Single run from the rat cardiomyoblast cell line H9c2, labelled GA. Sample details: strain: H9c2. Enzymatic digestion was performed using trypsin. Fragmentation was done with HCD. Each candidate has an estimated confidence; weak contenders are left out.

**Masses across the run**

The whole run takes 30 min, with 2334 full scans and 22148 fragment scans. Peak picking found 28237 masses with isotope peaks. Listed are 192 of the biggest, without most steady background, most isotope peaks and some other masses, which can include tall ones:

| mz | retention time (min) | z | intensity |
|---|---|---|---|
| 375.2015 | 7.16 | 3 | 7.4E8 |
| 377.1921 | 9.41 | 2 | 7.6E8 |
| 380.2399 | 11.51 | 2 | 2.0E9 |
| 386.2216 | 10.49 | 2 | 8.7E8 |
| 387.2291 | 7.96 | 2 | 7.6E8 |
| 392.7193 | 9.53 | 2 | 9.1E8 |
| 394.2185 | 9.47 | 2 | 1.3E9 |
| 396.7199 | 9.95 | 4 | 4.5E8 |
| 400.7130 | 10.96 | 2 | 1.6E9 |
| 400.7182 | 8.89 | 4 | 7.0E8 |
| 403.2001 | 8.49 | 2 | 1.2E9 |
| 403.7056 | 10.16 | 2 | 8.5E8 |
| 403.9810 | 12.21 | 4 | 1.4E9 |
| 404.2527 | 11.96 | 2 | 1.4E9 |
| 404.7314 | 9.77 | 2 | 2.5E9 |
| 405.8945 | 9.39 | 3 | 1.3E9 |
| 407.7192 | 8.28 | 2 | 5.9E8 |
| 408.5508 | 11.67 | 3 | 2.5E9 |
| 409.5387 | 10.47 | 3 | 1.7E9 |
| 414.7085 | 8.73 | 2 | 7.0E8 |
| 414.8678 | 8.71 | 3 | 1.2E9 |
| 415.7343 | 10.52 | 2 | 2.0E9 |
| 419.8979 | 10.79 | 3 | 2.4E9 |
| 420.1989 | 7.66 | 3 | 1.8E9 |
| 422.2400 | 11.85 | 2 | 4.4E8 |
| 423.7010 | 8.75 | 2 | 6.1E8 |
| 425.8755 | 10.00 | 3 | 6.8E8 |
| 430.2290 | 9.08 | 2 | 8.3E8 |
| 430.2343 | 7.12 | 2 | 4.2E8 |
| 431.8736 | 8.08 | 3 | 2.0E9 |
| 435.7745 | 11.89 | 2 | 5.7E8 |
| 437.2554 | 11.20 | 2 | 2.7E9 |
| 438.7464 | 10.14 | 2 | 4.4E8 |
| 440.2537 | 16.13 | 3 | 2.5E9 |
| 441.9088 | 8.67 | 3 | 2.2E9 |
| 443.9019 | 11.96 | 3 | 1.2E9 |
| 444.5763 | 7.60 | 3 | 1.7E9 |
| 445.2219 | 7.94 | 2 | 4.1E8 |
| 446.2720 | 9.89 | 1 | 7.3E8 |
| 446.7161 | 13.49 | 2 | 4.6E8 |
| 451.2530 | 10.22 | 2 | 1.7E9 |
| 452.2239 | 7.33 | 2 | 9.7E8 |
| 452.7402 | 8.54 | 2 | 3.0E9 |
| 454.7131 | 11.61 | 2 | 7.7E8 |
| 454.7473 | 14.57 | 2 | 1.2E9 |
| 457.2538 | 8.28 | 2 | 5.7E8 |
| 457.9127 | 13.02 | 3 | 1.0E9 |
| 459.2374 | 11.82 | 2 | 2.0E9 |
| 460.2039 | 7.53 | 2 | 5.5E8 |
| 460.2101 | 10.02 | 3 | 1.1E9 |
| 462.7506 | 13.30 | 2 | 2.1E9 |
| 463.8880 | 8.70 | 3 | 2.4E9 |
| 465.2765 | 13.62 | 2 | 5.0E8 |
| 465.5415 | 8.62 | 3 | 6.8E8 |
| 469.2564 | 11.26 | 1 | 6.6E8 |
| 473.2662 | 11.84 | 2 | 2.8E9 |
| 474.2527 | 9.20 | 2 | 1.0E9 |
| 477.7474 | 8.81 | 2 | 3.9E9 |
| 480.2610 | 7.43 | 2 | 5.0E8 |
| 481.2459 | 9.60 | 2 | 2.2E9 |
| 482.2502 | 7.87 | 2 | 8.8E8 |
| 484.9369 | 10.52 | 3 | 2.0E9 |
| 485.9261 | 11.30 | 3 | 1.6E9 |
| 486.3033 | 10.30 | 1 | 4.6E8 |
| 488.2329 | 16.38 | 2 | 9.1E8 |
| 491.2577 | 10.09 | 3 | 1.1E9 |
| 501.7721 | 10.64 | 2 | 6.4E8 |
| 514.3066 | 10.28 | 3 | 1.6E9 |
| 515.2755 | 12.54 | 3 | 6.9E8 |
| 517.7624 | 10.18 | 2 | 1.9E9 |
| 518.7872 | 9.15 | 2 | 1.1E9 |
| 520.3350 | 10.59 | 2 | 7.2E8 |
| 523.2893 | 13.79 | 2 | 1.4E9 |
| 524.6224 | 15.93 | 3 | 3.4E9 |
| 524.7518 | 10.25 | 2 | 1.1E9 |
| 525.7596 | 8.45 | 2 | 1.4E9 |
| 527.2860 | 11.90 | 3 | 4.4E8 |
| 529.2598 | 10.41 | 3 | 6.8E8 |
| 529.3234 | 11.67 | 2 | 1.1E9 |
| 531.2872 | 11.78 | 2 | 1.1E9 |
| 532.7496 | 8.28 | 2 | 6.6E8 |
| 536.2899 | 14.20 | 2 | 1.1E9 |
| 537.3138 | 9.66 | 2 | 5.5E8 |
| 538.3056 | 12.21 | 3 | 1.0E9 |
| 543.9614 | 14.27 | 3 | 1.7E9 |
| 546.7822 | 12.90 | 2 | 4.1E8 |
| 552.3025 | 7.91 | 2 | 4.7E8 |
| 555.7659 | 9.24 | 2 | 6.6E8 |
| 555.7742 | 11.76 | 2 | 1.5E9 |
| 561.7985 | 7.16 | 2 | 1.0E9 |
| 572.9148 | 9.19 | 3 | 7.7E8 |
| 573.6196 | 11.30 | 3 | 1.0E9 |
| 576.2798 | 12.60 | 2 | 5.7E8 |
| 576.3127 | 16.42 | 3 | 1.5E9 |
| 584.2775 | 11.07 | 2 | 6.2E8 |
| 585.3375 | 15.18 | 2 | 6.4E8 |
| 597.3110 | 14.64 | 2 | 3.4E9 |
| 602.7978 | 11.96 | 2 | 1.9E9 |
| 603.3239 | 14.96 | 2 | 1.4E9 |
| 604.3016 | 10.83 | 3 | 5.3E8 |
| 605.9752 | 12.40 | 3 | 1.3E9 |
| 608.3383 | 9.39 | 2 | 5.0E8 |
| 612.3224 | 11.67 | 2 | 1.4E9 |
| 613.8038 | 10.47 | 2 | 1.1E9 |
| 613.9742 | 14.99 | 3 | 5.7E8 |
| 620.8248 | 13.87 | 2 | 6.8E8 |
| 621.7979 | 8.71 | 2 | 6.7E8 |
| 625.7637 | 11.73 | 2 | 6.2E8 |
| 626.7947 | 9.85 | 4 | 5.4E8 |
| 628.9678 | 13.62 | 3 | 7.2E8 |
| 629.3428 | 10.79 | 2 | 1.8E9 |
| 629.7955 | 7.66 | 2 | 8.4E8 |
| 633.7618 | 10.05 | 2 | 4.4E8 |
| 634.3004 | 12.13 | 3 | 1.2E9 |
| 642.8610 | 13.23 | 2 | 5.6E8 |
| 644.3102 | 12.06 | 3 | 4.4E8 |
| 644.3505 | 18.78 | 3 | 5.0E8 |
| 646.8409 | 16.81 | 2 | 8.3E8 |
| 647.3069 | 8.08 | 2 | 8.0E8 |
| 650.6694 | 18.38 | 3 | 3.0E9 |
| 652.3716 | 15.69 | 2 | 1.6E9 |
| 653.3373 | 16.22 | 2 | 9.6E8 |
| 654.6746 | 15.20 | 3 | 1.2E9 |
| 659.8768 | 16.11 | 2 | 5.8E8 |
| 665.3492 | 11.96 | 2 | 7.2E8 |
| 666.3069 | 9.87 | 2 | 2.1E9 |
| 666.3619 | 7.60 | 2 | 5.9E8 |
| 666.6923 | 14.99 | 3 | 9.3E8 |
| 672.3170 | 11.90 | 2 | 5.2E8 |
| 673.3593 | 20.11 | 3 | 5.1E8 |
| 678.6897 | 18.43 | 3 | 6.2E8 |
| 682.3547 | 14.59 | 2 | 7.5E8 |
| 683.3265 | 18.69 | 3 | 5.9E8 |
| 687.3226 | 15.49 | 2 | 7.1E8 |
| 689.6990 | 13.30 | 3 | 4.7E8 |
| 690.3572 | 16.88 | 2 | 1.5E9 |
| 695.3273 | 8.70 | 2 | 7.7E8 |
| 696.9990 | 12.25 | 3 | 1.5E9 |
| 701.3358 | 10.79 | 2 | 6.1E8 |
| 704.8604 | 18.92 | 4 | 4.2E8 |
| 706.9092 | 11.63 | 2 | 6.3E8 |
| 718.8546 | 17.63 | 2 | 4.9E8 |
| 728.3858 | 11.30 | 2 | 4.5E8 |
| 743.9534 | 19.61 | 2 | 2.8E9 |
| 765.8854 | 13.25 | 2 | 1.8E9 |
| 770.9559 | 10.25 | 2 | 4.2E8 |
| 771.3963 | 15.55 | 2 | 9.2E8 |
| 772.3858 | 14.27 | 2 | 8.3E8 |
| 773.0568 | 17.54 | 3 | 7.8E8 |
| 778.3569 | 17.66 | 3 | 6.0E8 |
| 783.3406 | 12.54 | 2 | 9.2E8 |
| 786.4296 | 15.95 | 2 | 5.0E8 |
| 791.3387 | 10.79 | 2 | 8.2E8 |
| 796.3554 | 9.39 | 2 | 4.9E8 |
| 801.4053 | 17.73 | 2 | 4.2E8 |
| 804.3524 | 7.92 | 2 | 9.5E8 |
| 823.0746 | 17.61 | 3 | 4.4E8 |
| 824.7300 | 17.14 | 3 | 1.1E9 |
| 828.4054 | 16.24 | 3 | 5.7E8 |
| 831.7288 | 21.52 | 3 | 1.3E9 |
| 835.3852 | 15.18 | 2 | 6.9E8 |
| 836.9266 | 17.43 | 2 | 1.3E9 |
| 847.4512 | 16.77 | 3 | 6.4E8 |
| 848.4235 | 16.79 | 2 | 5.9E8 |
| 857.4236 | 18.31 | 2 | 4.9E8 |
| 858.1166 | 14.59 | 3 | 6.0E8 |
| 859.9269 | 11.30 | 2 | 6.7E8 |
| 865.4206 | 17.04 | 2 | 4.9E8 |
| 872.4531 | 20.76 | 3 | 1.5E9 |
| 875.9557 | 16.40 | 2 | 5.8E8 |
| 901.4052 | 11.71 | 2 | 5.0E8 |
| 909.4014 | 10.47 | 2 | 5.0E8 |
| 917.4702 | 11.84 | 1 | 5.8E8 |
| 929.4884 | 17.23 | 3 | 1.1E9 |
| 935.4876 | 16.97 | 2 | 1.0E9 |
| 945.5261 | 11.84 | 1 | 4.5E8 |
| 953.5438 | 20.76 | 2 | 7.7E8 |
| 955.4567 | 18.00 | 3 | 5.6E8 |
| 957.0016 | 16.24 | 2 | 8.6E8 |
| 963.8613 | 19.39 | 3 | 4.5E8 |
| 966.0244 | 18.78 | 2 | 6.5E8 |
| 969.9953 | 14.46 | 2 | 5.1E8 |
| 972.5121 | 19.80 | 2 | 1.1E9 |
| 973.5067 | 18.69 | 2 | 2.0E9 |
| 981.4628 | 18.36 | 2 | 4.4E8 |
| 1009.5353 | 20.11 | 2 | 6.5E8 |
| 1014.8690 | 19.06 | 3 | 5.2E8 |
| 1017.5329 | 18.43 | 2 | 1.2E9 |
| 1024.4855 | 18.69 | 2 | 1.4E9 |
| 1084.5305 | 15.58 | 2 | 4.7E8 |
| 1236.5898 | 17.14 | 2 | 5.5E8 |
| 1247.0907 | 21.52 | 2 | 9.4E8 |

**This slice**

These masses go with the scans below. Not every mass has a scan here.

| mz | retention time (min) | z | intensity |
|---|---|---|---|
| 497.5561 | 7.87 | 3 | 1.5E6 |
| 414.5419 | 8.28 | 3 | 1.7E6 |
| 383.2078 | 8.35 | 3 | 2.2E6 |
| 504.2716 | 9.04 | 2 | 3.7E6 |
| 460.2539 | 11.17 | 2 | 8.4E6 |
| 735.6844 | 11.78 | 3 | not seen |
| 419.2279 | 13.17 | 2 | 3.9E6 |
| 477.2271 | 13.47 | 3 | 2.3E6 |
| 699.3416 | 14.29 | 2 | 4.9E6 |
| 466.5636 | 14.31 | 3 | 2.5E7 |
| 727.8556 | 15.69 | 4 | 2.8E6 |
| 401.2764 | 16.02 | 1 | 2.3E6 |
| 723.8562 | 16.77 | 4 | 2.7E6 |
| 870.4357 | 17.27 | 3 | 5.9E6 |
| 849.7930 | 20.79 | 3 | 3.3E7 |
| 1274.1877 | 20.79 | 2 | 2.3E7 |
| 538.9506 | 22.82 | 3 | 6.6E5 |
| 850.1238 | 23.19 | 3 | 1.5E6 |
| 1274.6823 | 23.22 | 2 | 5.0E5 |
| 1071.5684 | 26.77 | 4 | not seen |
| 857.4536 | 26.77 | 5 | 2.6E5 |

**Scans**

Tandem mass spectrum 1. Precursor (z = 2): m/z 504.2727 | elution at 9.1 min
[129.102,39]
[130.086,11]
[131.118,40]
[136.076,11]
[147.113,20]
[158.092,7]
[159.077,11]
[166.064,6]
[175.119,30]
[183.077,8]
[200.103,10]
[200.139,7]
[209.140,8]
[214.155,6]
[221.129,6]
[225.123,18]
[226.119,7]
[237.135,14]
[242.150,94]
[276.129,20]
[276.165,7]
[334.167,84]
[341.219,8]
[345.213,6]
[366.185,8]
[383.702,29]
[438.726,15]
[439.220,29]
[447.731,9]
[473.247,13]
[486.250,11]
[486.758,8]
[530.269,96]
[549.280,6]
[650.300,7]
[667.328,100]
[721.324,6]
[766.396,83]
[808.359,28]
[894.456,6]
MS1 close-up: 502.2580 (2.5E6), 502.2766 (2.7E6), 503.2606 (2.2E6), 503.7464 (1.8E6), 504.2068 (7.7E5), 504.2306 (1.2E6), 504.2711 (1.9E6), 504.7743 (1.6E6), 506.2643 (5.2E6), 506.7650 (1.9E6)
Proposed sequence: LQVHGGSGPR
Chance of being right: 0.99
Close rivals: none
Fragment matches: 667.328 [y7]; 530.269 [y6]; 242.150 [b2]; 334.167 [y7++]; 766.396 [y8]; 175.119 [y1]; 383.702 [y8++]; 439.220 [y9-NH3++]; 225.123 [b2-NH3]; 438.726 [y9-H2O++]; 237.135 [int VH]; 473.247 [y5]; 447.731 [y9++]; 341.219 [b3]; 209.140 [int VH-CO]; 158.092 [y1-NH3]; 650.300 [y7-NH3]; 214.155 [a2]; 894.456 [y9]

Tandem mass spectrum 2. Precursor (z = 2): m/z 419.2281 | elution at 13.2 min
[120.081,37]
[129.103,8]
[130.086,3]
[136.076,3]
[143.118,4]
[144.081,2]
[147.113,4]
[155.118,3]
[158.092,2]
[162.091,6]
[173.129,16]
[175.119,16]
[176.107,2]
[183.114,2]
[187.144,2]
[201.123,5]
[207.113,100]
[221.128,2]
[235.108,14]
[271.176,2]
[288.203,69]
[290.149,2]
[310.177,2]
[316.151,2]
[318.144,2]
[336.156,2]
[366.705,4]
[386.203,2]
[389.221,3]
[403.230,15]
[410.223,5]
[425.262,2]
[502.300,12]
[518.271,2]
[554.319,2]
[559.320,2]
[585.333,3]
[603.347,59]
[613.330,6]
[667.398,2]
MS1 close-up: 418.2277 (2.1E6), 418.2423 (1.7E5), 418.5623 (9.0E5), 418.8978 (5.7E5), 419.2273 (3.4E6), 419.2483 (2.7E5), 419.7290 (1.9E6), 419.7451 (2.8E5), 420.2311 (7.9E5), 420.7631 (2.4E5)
Proposed sequence: SFTVDIR
Chance of being right: 0.85
Close rivals: none
Fragment matches: 207.113 [a2]; 288.203 [y2]; 603.347 [y5]; 120.081 [F immonium]; 173.129 [int TV-CO]; 175.119 [y1]; 403.230 [y3]; 235.108 [b2]; 502.300 [y4]; 410.223 [parent-H2O++]; 201.123 [int TV]; 366.705 [y6-H2O++]; 585.333 [y5-H2O]; 158.092 [y1-NH3]; 336.156 [b3]; 318.144 [b3-H2O]; 386.203 [y3-NH3]; 316.151 [int TVD]; 271.176 [y2-NH3]; 183.114 [int TV-H2O]

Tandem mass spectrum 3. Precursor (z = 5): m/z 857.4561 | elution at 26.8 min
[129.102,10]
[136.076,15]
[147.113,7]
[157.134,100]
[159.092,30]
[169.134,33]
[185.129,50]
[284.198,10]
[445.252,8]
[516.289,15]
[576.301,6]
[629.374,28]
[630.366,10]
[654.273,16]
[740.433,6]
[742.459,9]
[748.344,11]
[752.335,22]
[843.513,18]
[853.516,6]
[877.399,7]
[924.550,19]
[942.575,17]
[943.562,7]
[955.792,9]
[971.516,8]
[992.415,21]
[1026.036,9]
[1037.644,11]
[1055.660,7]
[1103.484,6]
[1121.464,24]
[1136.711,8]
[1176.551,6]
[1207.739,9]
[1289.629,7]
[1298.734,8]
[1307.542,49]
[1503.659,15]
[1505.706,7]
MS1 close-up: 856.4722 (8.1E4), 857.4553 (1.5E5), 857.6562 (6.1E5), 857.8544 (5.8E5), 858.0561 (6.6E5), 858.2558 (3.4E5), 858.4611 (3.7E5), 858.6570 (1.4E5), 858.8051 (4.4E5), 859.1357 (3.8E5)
Proposed sequence: AIVDGNLKLILGLVWTLILHYSISM[Oxidation]PVWEDEGDDDAKK
Chance of being right: 0.90
Close rivals: none
Fragment matches: 157.134 [a2]; 185.129 [b2]; 1307.542 [y11]; 159.092 [W immonium]; 1121.464 [y10]; 752.335 [y13++]; 992.415 [y9]; 924.550 [b9]; 654.273 [y11++]; 1503.659 [y13]; 136.076 [Y immonium]; 748.344 [y7]; 1037.644 [b10]; 129.102 [y1-H2O]; 284.198 [b3]; 1207.739 [b12]; 877.399 [y8]; 147.113 [y1]; 576.301 [y5]

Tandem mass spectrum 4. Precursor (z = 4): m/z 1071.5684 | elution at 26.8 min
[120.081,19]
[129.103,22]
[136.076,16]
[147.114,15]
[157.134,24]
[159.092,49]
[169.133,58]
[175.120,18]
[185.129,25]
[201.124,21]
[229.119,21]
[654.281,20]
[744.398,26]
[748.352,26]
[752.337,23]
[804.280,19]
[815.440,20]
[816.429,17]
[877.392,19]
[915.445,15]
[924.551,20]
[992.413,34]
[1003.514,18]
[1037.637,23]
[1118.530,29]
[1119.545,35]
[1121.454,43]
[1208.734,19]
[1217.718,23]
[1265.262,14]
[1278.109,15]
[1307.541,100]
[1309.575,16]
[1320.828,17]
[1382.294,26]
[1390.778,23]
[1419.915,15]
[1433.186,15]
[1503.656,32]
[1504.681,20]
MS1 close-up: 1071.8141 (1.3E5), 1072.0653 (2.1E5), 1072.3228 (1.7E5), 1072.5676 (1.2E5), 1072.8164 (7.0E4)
The same neutral mass as scan 3, at another charge and at about the same time. Recurring here: scan 3's y7, y8, y9, y10, y11, y11++, y13 and y13++.
Proposed sequence: AIVDGNLKLILGLVWTLILHYSISM[Oxidation]PVWEDEGDDDAKK
Chance of being right: 0.90
Close rivals: none
Fragment matches: 1307.541 [y11]; 159.092 [W immonium]; 1121.454 [y10]; 992.413 [y9]; 1503.656 [y13]; 1382.294 [b25-NH3++]; 748.352 [y7]; 185.129 [b2]; 157.134 [a2]; 752.337 [y13++]; 1037.637 [b10]; 1390.778 [b25++]; 129.103 [y1-H2O]; 201.124 [int SI]; 924.551 [b9]; 654.281 [y11++]; 877.392 [y8]; 1320.828 [b13]; 136.076 [Y immonium]; 1419.915 [b14]; 147.114 [y1]; 1265.262 [b23-NH3++]

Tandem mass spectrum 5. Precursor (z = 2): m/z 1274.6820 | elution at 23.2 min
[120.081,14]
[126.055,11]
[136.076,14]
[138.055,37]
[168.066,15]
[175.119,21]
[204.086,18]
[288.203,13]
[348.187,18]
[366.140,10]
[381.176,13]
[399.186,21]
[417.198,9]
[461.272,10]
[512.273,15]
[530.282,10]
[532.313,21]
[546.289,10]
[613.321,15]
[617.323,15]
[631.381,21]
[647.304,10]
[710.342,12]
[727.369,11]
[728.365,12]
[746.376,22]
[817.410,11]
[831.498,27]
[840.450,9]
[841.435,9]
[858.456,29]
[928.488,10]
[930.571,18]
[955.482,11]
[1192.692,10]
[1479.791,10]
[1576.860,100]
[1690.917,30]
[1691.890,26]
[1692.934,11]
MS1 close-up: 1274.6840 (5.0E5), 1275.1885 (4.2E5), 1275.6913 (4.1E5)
Proposed sequence: N[Deamidated]SITLTNLNPGTEYVVSIVALNSK
Chance of being right: 0.98
Close rivals: none
Fragment matches: 1576.860 [y15]; 1690.917 [y16]; 858.456 [b8]; 831.498 [y8]; 532.313 [y5]; 399.186 [b4-H2O]; 631.381 [y6]; 348.187 [y3]; 930.571 [y9]; 613.321 [b6-H2O]; 512.273 [b5-H2O]; 136.076 [Y immonium]; 727.369 [b7-H2O]; 955.482 [b9-NH3]; 1192.692 [y11]; 647.304 [int PGTEYV]; 461.272 [y4]; 530.282 [b5]; 1479.791 [y14]; 417.198 [b4]; 841.435 [b8-NH3]; 840.450 [b8-H2O]

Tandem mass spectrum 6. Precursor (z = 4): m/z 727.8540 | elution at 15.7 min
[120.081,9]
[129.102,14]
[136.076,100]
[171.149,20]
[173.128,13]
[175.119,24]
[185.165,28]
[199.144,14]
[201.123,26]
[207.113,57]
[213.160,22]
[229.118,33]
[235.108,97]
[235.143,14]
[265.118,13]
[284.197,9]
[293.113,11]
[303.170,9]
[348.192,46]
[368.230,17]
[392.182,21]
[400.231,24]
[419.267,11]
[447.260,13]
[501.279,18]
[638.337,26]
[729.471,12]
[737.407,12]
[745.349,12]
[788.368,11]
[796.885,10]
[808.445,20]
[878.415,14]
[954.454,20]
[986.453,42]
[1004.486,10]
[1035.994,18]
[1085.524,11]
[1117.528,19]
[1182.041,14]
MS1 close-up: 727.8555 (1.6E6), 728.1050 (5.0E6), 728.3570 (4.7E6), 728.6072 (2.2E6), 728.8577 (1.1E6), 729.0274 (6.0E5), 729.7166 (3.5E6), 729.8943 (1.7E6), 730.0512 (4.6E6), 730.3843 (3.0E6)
Proposed sequence: YALVVEYVSEYSHQEM[Oxidation]GVAVHTPQR
Chance of being right: 0.99
Close rivals: none
Fragment matches: 136.076 [Y immonium]; 235.108 [b2]; 207.113 [a2]; 348.192 [b3]; 986.453 [y17++]; 229.118 [int VE]; 185.165 [int LV-CO]; 638.337 [y5]; 201.123 [int VE-CO]; 175.119 [y1]; 400.231 [y3]; 213.160 [int LV]; 392.182 [int VEY]; 171.149 [int VV-CO]; 808.445 [y7]; 954.454 [y17-CH4SO++]; 1117.528 [y19++]; 1035.994 [y18++]; 501.279 [y4]; 199.144 [int VV]; 1182.041 [y20++]; 878.415 [y15++]; 265.118 [int EY-CO]; 447.260 [b4]; 745.349 [y19+++]; 737.407 [y6]; 788.368 [y20+++]; 293.113 [int EY]; 1085.524 [y19-CH4SO++]; 419.267 [a4]; 796.885 [y14++]; 284.197 [int ALV]

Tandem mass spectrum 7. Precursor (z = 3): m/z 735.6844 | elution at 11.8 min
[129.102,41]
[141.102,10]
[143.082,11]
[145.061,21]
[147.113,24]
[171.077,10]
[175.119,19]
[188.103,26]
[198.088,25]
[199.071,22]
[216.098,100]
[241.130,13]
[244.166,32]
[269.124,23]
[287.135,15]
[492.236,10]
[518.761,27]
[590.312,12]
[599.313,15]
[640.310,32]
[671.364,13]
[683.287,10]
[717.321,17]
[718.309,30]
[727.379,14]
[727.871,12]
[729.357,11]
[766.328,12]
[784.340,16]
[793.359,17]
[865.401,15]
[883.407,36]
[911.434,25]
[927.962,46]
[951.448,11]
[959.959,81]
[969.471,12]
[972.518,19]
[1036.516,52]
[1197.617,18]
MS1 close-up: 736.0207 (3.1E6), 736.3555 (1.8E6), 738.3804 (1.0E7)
Proposed sequence: NTAPPTEEETVPGKDM[Oxidation]TFPK
Chance of being right: 0.90
Close rivals: none
Fragment matches: 216.098 [b2]; 959.959 [y17++]; 1036.516 [y9]; 927.962 [y17-CH4SO++]; 129.102 [y1-H2O]; 640.310 [y17+++]; 244.166 [y2]; 518.761 [y9++]; 188.103 [a2]; 198.088 [b2-H2O]; 911.434 [y16++]; 147.113 [y1]; 269.124 [b3-H2O]; 199.071 [b2-NH3]; 972.518 [y9-CH4SO]; 287.135 [b3]; 951.448 [y17-NH3++]; 683.287 [int PPTEEE]

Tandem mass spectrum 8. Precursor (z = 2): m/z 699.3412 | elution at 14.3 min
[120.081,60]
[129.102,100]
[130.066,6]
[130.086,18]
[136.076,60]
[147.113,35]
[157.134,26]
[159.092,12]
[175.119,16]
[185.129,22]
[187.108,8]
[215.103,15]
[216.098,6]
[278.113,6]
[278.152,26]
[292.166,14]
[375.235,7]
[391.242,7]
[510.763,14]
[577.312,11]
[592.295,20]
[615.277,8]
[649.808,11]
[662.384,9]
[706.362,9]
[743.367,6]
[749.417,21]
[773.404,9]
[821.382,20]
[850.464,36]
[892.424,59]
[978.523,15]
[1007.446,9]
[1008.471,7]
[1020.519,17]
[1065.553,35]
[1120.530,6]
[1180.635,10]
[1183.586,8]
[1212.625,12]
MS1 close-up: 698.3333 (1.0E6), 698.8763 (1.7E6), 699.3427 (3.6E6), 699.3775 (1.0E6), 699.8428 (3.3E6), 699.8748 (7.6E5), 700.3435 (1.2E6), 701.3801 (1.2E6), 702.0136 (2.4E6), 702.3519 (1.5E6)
Proposed sequence: VDYKADEWLMK
Chance of being right: 0.99
Close rivals: none
Fragment matches: 129.102 [y1-H2O]; 136.076 [Y immonium]; 892.424 [y7]; 147.113 [y1]; 278.152 [y2]; 592.295 [y9++]; 130.086 [y1-NH3]; 1020.519 [y8]; 215.103 [b2]; 292.166 [int YK]; 510.763 [y8++]; 159.092 [W immonium]; 649.808 [y10++]; 577.312 [y4]; 706.362 [y5]; 1007.446 [b8]; 187.108 [a2]; 1183.586 [y9]; 391.242 [y3]; 1120.530 [b9]
Another precursor seems to contribute: ALFSQTSSTVSLR/2 at m/z 698.88, with 175.119 [y1]; 185.129 [b2]; 375.235 [y3]; 662.384 [y6]; 749.417 [y7]; 850.464 [y8]; 978.523 [y9]; 1065.553 [y10]; 1212.625 [y11]

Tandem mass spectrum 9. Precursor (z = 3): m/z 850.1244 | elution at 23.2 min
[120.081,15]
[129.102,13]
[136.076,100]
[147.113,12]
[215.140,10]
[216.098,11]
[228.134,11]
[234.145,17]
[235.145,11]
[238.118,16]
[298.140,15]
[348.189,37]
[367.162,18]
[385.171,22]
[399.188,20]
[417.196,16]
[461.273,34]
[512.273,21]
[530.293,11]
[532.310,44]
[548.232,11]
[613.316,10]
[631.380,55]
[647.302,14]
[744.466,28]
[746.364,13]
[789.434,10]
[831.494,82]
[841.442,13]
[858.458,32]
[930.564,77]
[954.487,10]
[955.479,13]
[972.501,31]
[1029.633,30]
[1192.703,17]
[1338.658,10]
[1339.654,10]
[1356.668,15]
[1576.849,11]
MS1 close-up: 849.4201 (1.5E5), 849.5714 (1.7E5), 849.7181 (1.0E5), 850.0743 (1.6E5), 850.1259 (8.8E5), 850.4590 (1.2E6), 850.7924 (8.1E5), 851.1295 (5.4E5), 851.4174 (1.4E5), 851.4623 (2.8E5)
Same neutral mass as scan 5, in a different charge state and at about the same time. Recurring here: that scan's y3, y4, y5, y6, y8, y9, y11 and y15.
Proposed sequence: N[Deamidated]SITLTNLNPGTEYVVSIVALNSK
Chance of being right: 0.98
Close rivals: none
Fragment matches: 136.076 [Y immonium]; 831.494 [y8]; 930.564 [y9]; 631.380 [y6]; 532.310 [y5]; 348.189 [y3]; 461.273 [y4]; 858.458 [b8]; 972.501 [b9]; 1029.633 [y10]; 744.466 [y7]; 385.171 [int PGTE]; 512.273 [b5-H2O]; 399.188 [b4-H2O]; 234.145 [y2]; 1192.703 [y11]; 417.196 [b4]; 298.140 [b3-H2O]; 1356.668 [b13]; 647.302 [int PGTEYV]; 955.479 [b9-NH3]; 129.102 [y1-H2O]; 147.113 [y1]; 228.134 [int NL]; 216.098 [int TN]; 1576.849 [y15]; 1339.654 [b13-H2O M+1]; 215.140 [int IT]; 954.487 [b9-H2O]; 613.316 [b6-H2O]; 1338.658 [b13-H2O]

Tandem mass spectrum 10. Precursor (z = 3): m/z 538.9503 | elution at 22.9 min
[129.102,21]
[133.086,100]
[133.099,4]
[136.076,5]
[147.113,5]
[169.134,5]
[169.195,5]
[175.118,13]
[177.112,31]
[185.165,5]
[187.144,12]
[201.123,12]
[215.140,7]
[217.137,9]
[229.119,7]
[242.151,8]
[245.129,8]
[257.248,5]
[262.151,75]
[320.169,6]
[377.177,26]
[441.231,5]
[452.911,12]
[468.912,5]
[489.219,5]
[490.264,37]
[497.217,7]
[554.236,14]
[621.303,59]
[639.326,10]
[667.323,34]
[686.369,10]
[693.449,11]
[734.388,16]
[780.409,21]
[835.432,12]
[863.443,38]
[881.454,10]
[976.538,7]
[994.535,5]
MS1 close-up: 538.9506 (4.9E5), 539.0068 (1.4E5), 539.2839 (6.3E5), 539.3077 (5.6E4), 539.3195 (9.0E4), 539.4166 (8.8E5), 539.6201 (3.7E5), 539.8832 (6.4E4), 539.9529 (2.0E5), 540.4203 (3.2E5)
Proposed sequence: DLMHGLITLMLDSR
Chance of being right: 0.99
Close rivals: none
Fragment matches: 262.151 [y2]; 621.303 [y5]; 863.443 [b8-H2O]; 490.264 [y4]; 667.323 [b6]; 377.177 [y3]; 780.409 [b7]; 734.388 [y6]; 554.236 [b5]; 175.118 [y1]; 187.144 [int IT-CO]; 835.432 [y7]; 201.123 [a2]; 881.454 [b8]; 639.326 [a6]; 229.119 [b2]; 976.538 [b9-H2O]; 215.140 [int IT]; 497.217 [b4]; 994.535 [b9]; 441.231 [b8++]

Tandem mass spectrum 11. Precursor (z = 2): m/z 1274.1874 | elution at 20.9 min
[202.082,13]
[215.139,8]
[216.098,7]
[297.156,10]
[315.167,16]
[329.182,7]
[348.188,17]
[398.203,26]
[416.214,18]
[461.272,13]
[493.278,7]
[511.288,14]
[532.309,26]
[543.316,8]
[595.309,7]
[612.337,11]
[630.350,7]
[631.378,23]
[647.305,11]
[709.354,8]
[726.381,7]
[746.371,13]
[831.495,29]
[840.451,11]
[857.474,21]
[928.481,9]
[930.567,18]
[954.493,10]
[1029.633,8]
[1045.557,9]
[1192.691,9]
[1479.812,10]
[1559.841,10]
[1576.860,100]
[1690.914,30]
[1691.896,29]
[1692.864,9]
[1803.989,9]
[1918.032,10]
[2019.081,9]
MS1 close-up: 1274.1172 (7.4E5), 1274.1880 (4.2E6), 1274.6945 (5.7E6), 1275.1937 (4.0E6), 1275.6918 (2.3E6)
Against scan 5, the neutral mass is about 0.99 Da lighter. Shared peaks include scan 5's y5, y6, y8, y9, y11, y14, y15 and y16. Shifted by that mass: scan 5's b4 to 416.214, b8 to 857.474.
Proposed sequence: NSITLTNLNPGTEYVVSIVALNSK
Chance of being right: 0.99
Close rivals: none
Fragment matches: 1576.860 [y15]; 1690.914 [y16]; 831.495 [y8]; 398.203 [b4-H2O]; 532.309 [y5]; 631.378 [y6]; 857.474 [b8]; 416.214 [b4]; 930.567 [y9]; 348.188 [y3]; 315.167 [b3]; 511.288 [b5-H2O]; 202.082 [b2]; 461.272 [y4]; 612.337 [b6-H2O]; 647.305 [int PGTEYV]; 840.451 [b8-NH3]; 1918.032 [y18]; 1559.841 [y15-NH3]; 297.156 [b3-H2O]; 954.493 [b9-NH3]; 1479.812 [y14]; 1192.691 [y11]; 1803.989 [y17]; 2019.081 [y19]; 1029.633 [y10]; 215.139 [int IT]; 726.381 [b7-H2O]; 329.182 [int LTN]; 630.350 [b6]; 216.098 [int TN]

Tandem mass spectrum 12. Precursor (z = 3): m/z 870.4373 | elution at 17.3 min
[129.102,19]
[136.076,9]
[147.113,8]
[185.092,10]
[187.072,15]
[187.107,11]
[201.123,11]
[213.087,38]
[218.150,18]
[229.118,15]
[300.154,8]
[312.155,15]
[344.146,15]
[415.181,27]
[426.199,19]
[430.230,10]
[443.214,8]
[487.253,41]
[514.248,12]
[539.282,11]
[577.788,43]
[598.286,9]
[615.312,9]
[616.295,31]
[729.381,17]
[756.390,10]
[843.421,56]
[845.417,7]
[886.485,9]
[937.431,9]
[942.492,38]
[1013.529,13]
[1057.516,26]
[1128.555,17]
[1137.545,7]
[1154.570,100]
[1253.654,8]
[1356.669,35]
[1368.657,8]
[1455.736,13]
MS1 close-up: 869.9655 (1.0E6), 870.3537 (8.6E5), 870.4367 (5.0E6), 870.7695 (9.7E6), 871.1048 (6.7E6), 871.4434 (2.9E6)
Proposed sequence: ADLDVSGQKVDIDVPDVNIEGPDAK
Chance of being right: 0.99
Close rivals: none
Fragment matches: 1154.570 [y11]; 843.421 [y8]; 577.788 [y11++]; 487.253 [y5]; 942.492 [y9]; 213.087 [int PD]; 1356.669 [b13]; 616.295 [y6]; 415.181 [b4]; 1057.516 [y10]; 129.102 [y1-H2O]; 426.199 [int PDVN]; 218.150 [y2]; 729.381 [y7]; 1128.555 [b11]; 187.072 [b2]; 344.146 [int DLD]; 229.118 [int DL]; 312.155 [int DVP]; 1013.529 [b10]; 1455.736 [b14]; 514.248 [b5]; 539.282 [int PDVNI]; 201.123 [y2-NH3]; 187.107 [int VS]; 430.230 [y4]; 185.092 [int PD-CO]; 598.286 [y6-H2O]; 300.154 [b3]; 147.113 [y1]; 1368.657 [y13]; 443.214 [int DLDV]; 1137.545 [y11-NH3]

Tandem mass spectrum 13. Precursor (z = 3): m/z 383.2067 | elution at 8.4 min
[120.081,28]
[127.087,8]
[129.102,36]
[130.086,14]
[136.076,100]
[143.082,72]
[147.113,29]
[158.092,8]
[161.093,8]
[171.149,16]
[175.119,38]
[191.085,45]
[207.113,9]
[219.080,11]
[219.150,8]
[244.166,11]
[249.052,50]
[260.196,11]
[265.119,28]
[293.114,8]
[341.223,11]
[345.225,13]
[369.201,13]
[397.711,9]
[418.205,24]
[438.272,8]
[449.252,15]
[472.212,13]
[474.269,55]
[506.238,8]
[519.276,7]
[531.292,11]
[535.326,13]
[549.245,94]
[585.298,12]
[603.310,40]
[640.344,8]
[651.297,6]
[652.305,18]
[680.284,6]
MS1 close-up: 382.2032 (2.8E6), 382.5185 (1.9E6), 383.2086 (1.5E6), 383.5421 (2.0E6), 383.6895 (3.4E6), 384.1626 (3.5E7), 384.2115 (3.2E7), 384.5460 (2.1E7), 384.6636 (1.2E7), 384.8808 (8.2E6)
Proposed sequence: TSSSHLPPPPK
Chance of being right: 0.90
Close rivals: none
Fragment matches: 129.102 [y1-H2O]; 147.113 [y1]; 130.086 [y1-NH3]; 535.326 [y5]; 341.223 [y3]; 244.166 [y2]; 438.272 [y4]; 161.093 [a2]

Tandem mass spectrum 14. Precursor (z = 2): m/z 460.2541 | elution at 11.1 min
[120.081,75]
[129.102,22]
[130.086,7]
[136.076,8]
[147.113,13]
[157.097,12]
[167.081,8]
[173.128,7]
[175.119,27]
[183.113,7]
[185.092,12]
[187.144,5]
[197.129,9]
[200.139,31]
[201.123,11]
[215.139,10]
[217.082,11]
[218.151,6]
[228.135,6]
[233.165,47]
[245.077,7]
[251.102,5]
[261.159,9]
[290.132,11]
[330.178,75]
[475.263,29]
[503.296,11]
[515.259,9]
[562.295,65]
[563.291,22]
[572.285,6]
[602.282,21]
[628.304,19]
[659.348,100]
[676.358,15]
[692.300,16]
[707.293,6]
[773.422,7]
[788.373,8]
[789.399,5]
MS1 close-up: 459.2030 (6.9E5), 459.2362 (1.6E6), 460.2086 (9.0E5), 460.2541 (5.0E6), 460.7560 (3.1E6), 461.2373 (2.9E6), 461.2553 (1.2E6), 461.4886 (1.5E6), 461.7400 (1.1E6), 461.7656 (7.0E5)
Proposed sequence: LFPSGGSVR
Chance of being right: 0.99
Close rivals: none
Fragment matches: 659.348 [y7]; 120.081 [F immonium]; 330.178 [y7++]; 562.295 [y6]; 233.165 [a2]; 475.263 [y5]; 175.119 [y1]; 628.304 [b7-H2O]; 157.097 [int PS-CO]; 185.092 [int PS]; 261.159 [b2]; 167.081 [int PS-H2O]

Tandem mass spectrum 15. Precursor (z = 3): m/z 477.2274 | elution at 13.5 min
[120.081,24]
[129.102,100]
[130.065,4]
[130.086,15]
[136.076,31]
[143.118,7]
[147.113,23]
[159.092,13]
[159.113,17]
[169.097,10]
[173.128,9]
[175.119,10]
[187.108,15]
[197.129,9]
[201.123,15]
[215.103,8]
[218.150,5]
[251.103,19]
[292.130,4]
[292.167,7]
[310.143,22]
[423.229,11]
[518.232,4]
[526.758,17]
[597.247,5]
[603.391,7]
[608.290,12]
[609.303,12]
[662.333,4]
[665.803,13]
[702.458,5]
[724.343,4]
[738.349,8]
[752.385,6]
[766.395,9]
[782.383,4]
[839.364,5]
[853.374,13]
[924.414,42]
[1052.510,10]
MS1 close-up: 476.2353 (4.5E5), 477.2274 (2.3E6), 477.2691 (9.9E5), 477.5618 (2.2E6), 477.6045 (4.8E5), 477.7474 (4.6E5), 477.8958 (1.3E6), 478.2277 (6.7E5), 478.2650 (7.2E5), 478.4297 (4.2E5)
Relative to scan 8, the neutral mass is about 31.99 Da heavier. The peaks in common include scan 8's b2 and y1. Shifted by that mass: scan 8's y2 to 310.143, y3 to 423.229, y4 to 609.303, y5 to 738.349, y7 to 924.414.
Proposed sequence: VDYKADEWLM[Dioxidation]K
Chance of being right: 0.90
Close rivals: none
Fragment matches: 129.102 [y1-H2O]; 924.414 [y7]; 136.076 [Y immonium]; 147.113 [y1]; 310.143 [y2]; 526.758 [y8++]; 130.086 [y1-NH3]; 187.108 [a2]; 159.092 [W immonium]; 853.374 [y6]; 665.803 [y10++]; 609.303 [y4]; 608.290 [y9++]; 423.229 [y3]; 1052.510 [y8]; 738.349 [y5]; 215.103 [b2]; 292.167 [int YK]; 292.130 [y2-H2O]

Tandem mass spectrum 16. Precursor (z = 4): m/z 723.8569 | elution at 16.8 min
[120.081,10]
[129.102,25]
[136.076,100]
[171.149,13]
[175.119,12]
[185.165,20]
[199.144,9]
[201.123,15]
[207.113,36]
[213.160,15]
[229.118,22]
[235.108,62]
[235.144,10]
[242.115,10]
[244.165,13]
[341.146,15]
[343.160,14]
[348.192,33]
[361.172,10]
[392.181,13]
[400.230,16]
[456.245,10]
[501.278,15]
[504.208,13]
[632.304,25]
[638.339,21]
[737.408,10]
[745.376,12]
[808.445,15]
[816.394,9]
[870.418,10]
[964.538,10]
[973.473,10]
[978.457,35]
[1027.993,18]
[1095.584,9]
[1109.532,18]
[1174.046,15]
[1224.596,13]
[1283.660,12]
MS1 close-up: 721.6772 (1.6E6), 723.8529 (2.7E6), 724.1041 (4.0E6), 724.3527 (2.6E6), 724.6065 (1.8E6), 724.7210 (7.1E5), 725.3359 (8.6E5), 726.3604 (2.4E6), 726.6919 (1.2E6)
Against scan 6, the neutral mass is about 15.99 Da lighter. Shared peaks include scan 6's b2, b3, y1, y3, y4, y5, y6 and y7. Moved by the same mass, divided by the ion's charge: scan 6's y15++ to 870.418, y17++ to 978.457, y18++ to 1027.993, y19++ to 1109.532, y20++ to 1174.046.
Proposed sequence: YALVVEYVSEYSHQEMGVAVHTPQR
Chance of being right: 0.99
Close rivals: none
Fragment matches: 136.076 [Y immonium]; 235.108 [b2]; 207.113 [a2]; 978.457 [y17++]; 348.192 [b3]; 229.118 [int VE]; 638.339 [y5]; 185.165 [int LV-CO]; 1027.993 [y18++]; 1109.532 [y19++]; 400.230 [y3]; 213.160 [int LV]; 501.278 [y4]; 808.445 [y7]; 1174.046 [y20++]; 201.123 [int VE-CO]; 171.149 [int VV-CO]; 392.181 [int VEY]; 745.376 [y13++]; 175.119 [y1]; 870.418 [y15++]; 737.408 [y6]; 964.538 [y9]; 199.144 [int VV]; 1095.584 [y10]

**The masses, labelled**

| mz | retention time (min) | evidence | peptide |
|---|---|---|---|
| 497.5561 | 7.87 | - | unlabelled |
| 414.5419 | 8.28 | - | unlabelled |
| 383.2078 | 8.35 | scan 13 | TSSSHLPPPPK |
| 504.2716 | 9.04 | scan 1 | LQVHGGSGPR |
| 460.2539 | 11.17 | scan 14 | LFPSGGSVR |
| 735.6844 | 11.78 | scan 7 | NTAPPTEEETVPGKDM[Oxidation]TFPK |
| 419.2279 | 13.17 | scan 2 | SFTVDIR |
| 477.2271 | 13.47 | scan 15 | VDYKADEWLM[Dioxidation]K |
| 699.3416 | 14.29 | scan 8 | VDYKADEWLMK |
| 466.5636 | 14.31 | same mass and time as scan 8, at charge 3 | VDYKADEWLMK |
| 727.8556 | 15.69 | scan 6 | YALVVEYVSEYSHQEM[Oxidation]GVAVHTPQR |
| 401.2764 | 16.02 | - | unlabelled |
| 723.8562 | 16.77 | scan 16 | YALVVEYVSEYSHQEMGVAVHTPQR |
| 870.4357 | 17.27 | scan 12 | ADLDVSGQKVDIDVPDVNIEGPDAK |
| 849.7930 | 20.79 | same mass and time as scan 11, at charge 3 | NSITLTNLNPGTEYVVSIVALNSK |
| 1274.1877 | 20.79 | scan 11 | NSITLTNLNPGTEYVVSIVALNSK |
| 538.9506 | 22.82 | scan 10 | DLMHGLITLMLDSR |
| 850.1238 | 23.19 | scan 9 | N[Deamidated]SITLTNLNPGTEYVVSIVALNSK |
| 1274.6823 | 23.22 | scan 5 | N[Deamidated]SITLTNLNPGTEYVVSIVALNSK |
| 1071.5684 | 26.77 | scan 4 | AIVDGNLKLILGLVWTLILHYSISM[Oxidation]PVWEDEGDDDAKK |
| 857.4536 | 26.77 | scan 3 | AIVDGNLKLILGLVWTLILHYSISM[Oxidation]PVWEDEGDDDAKK |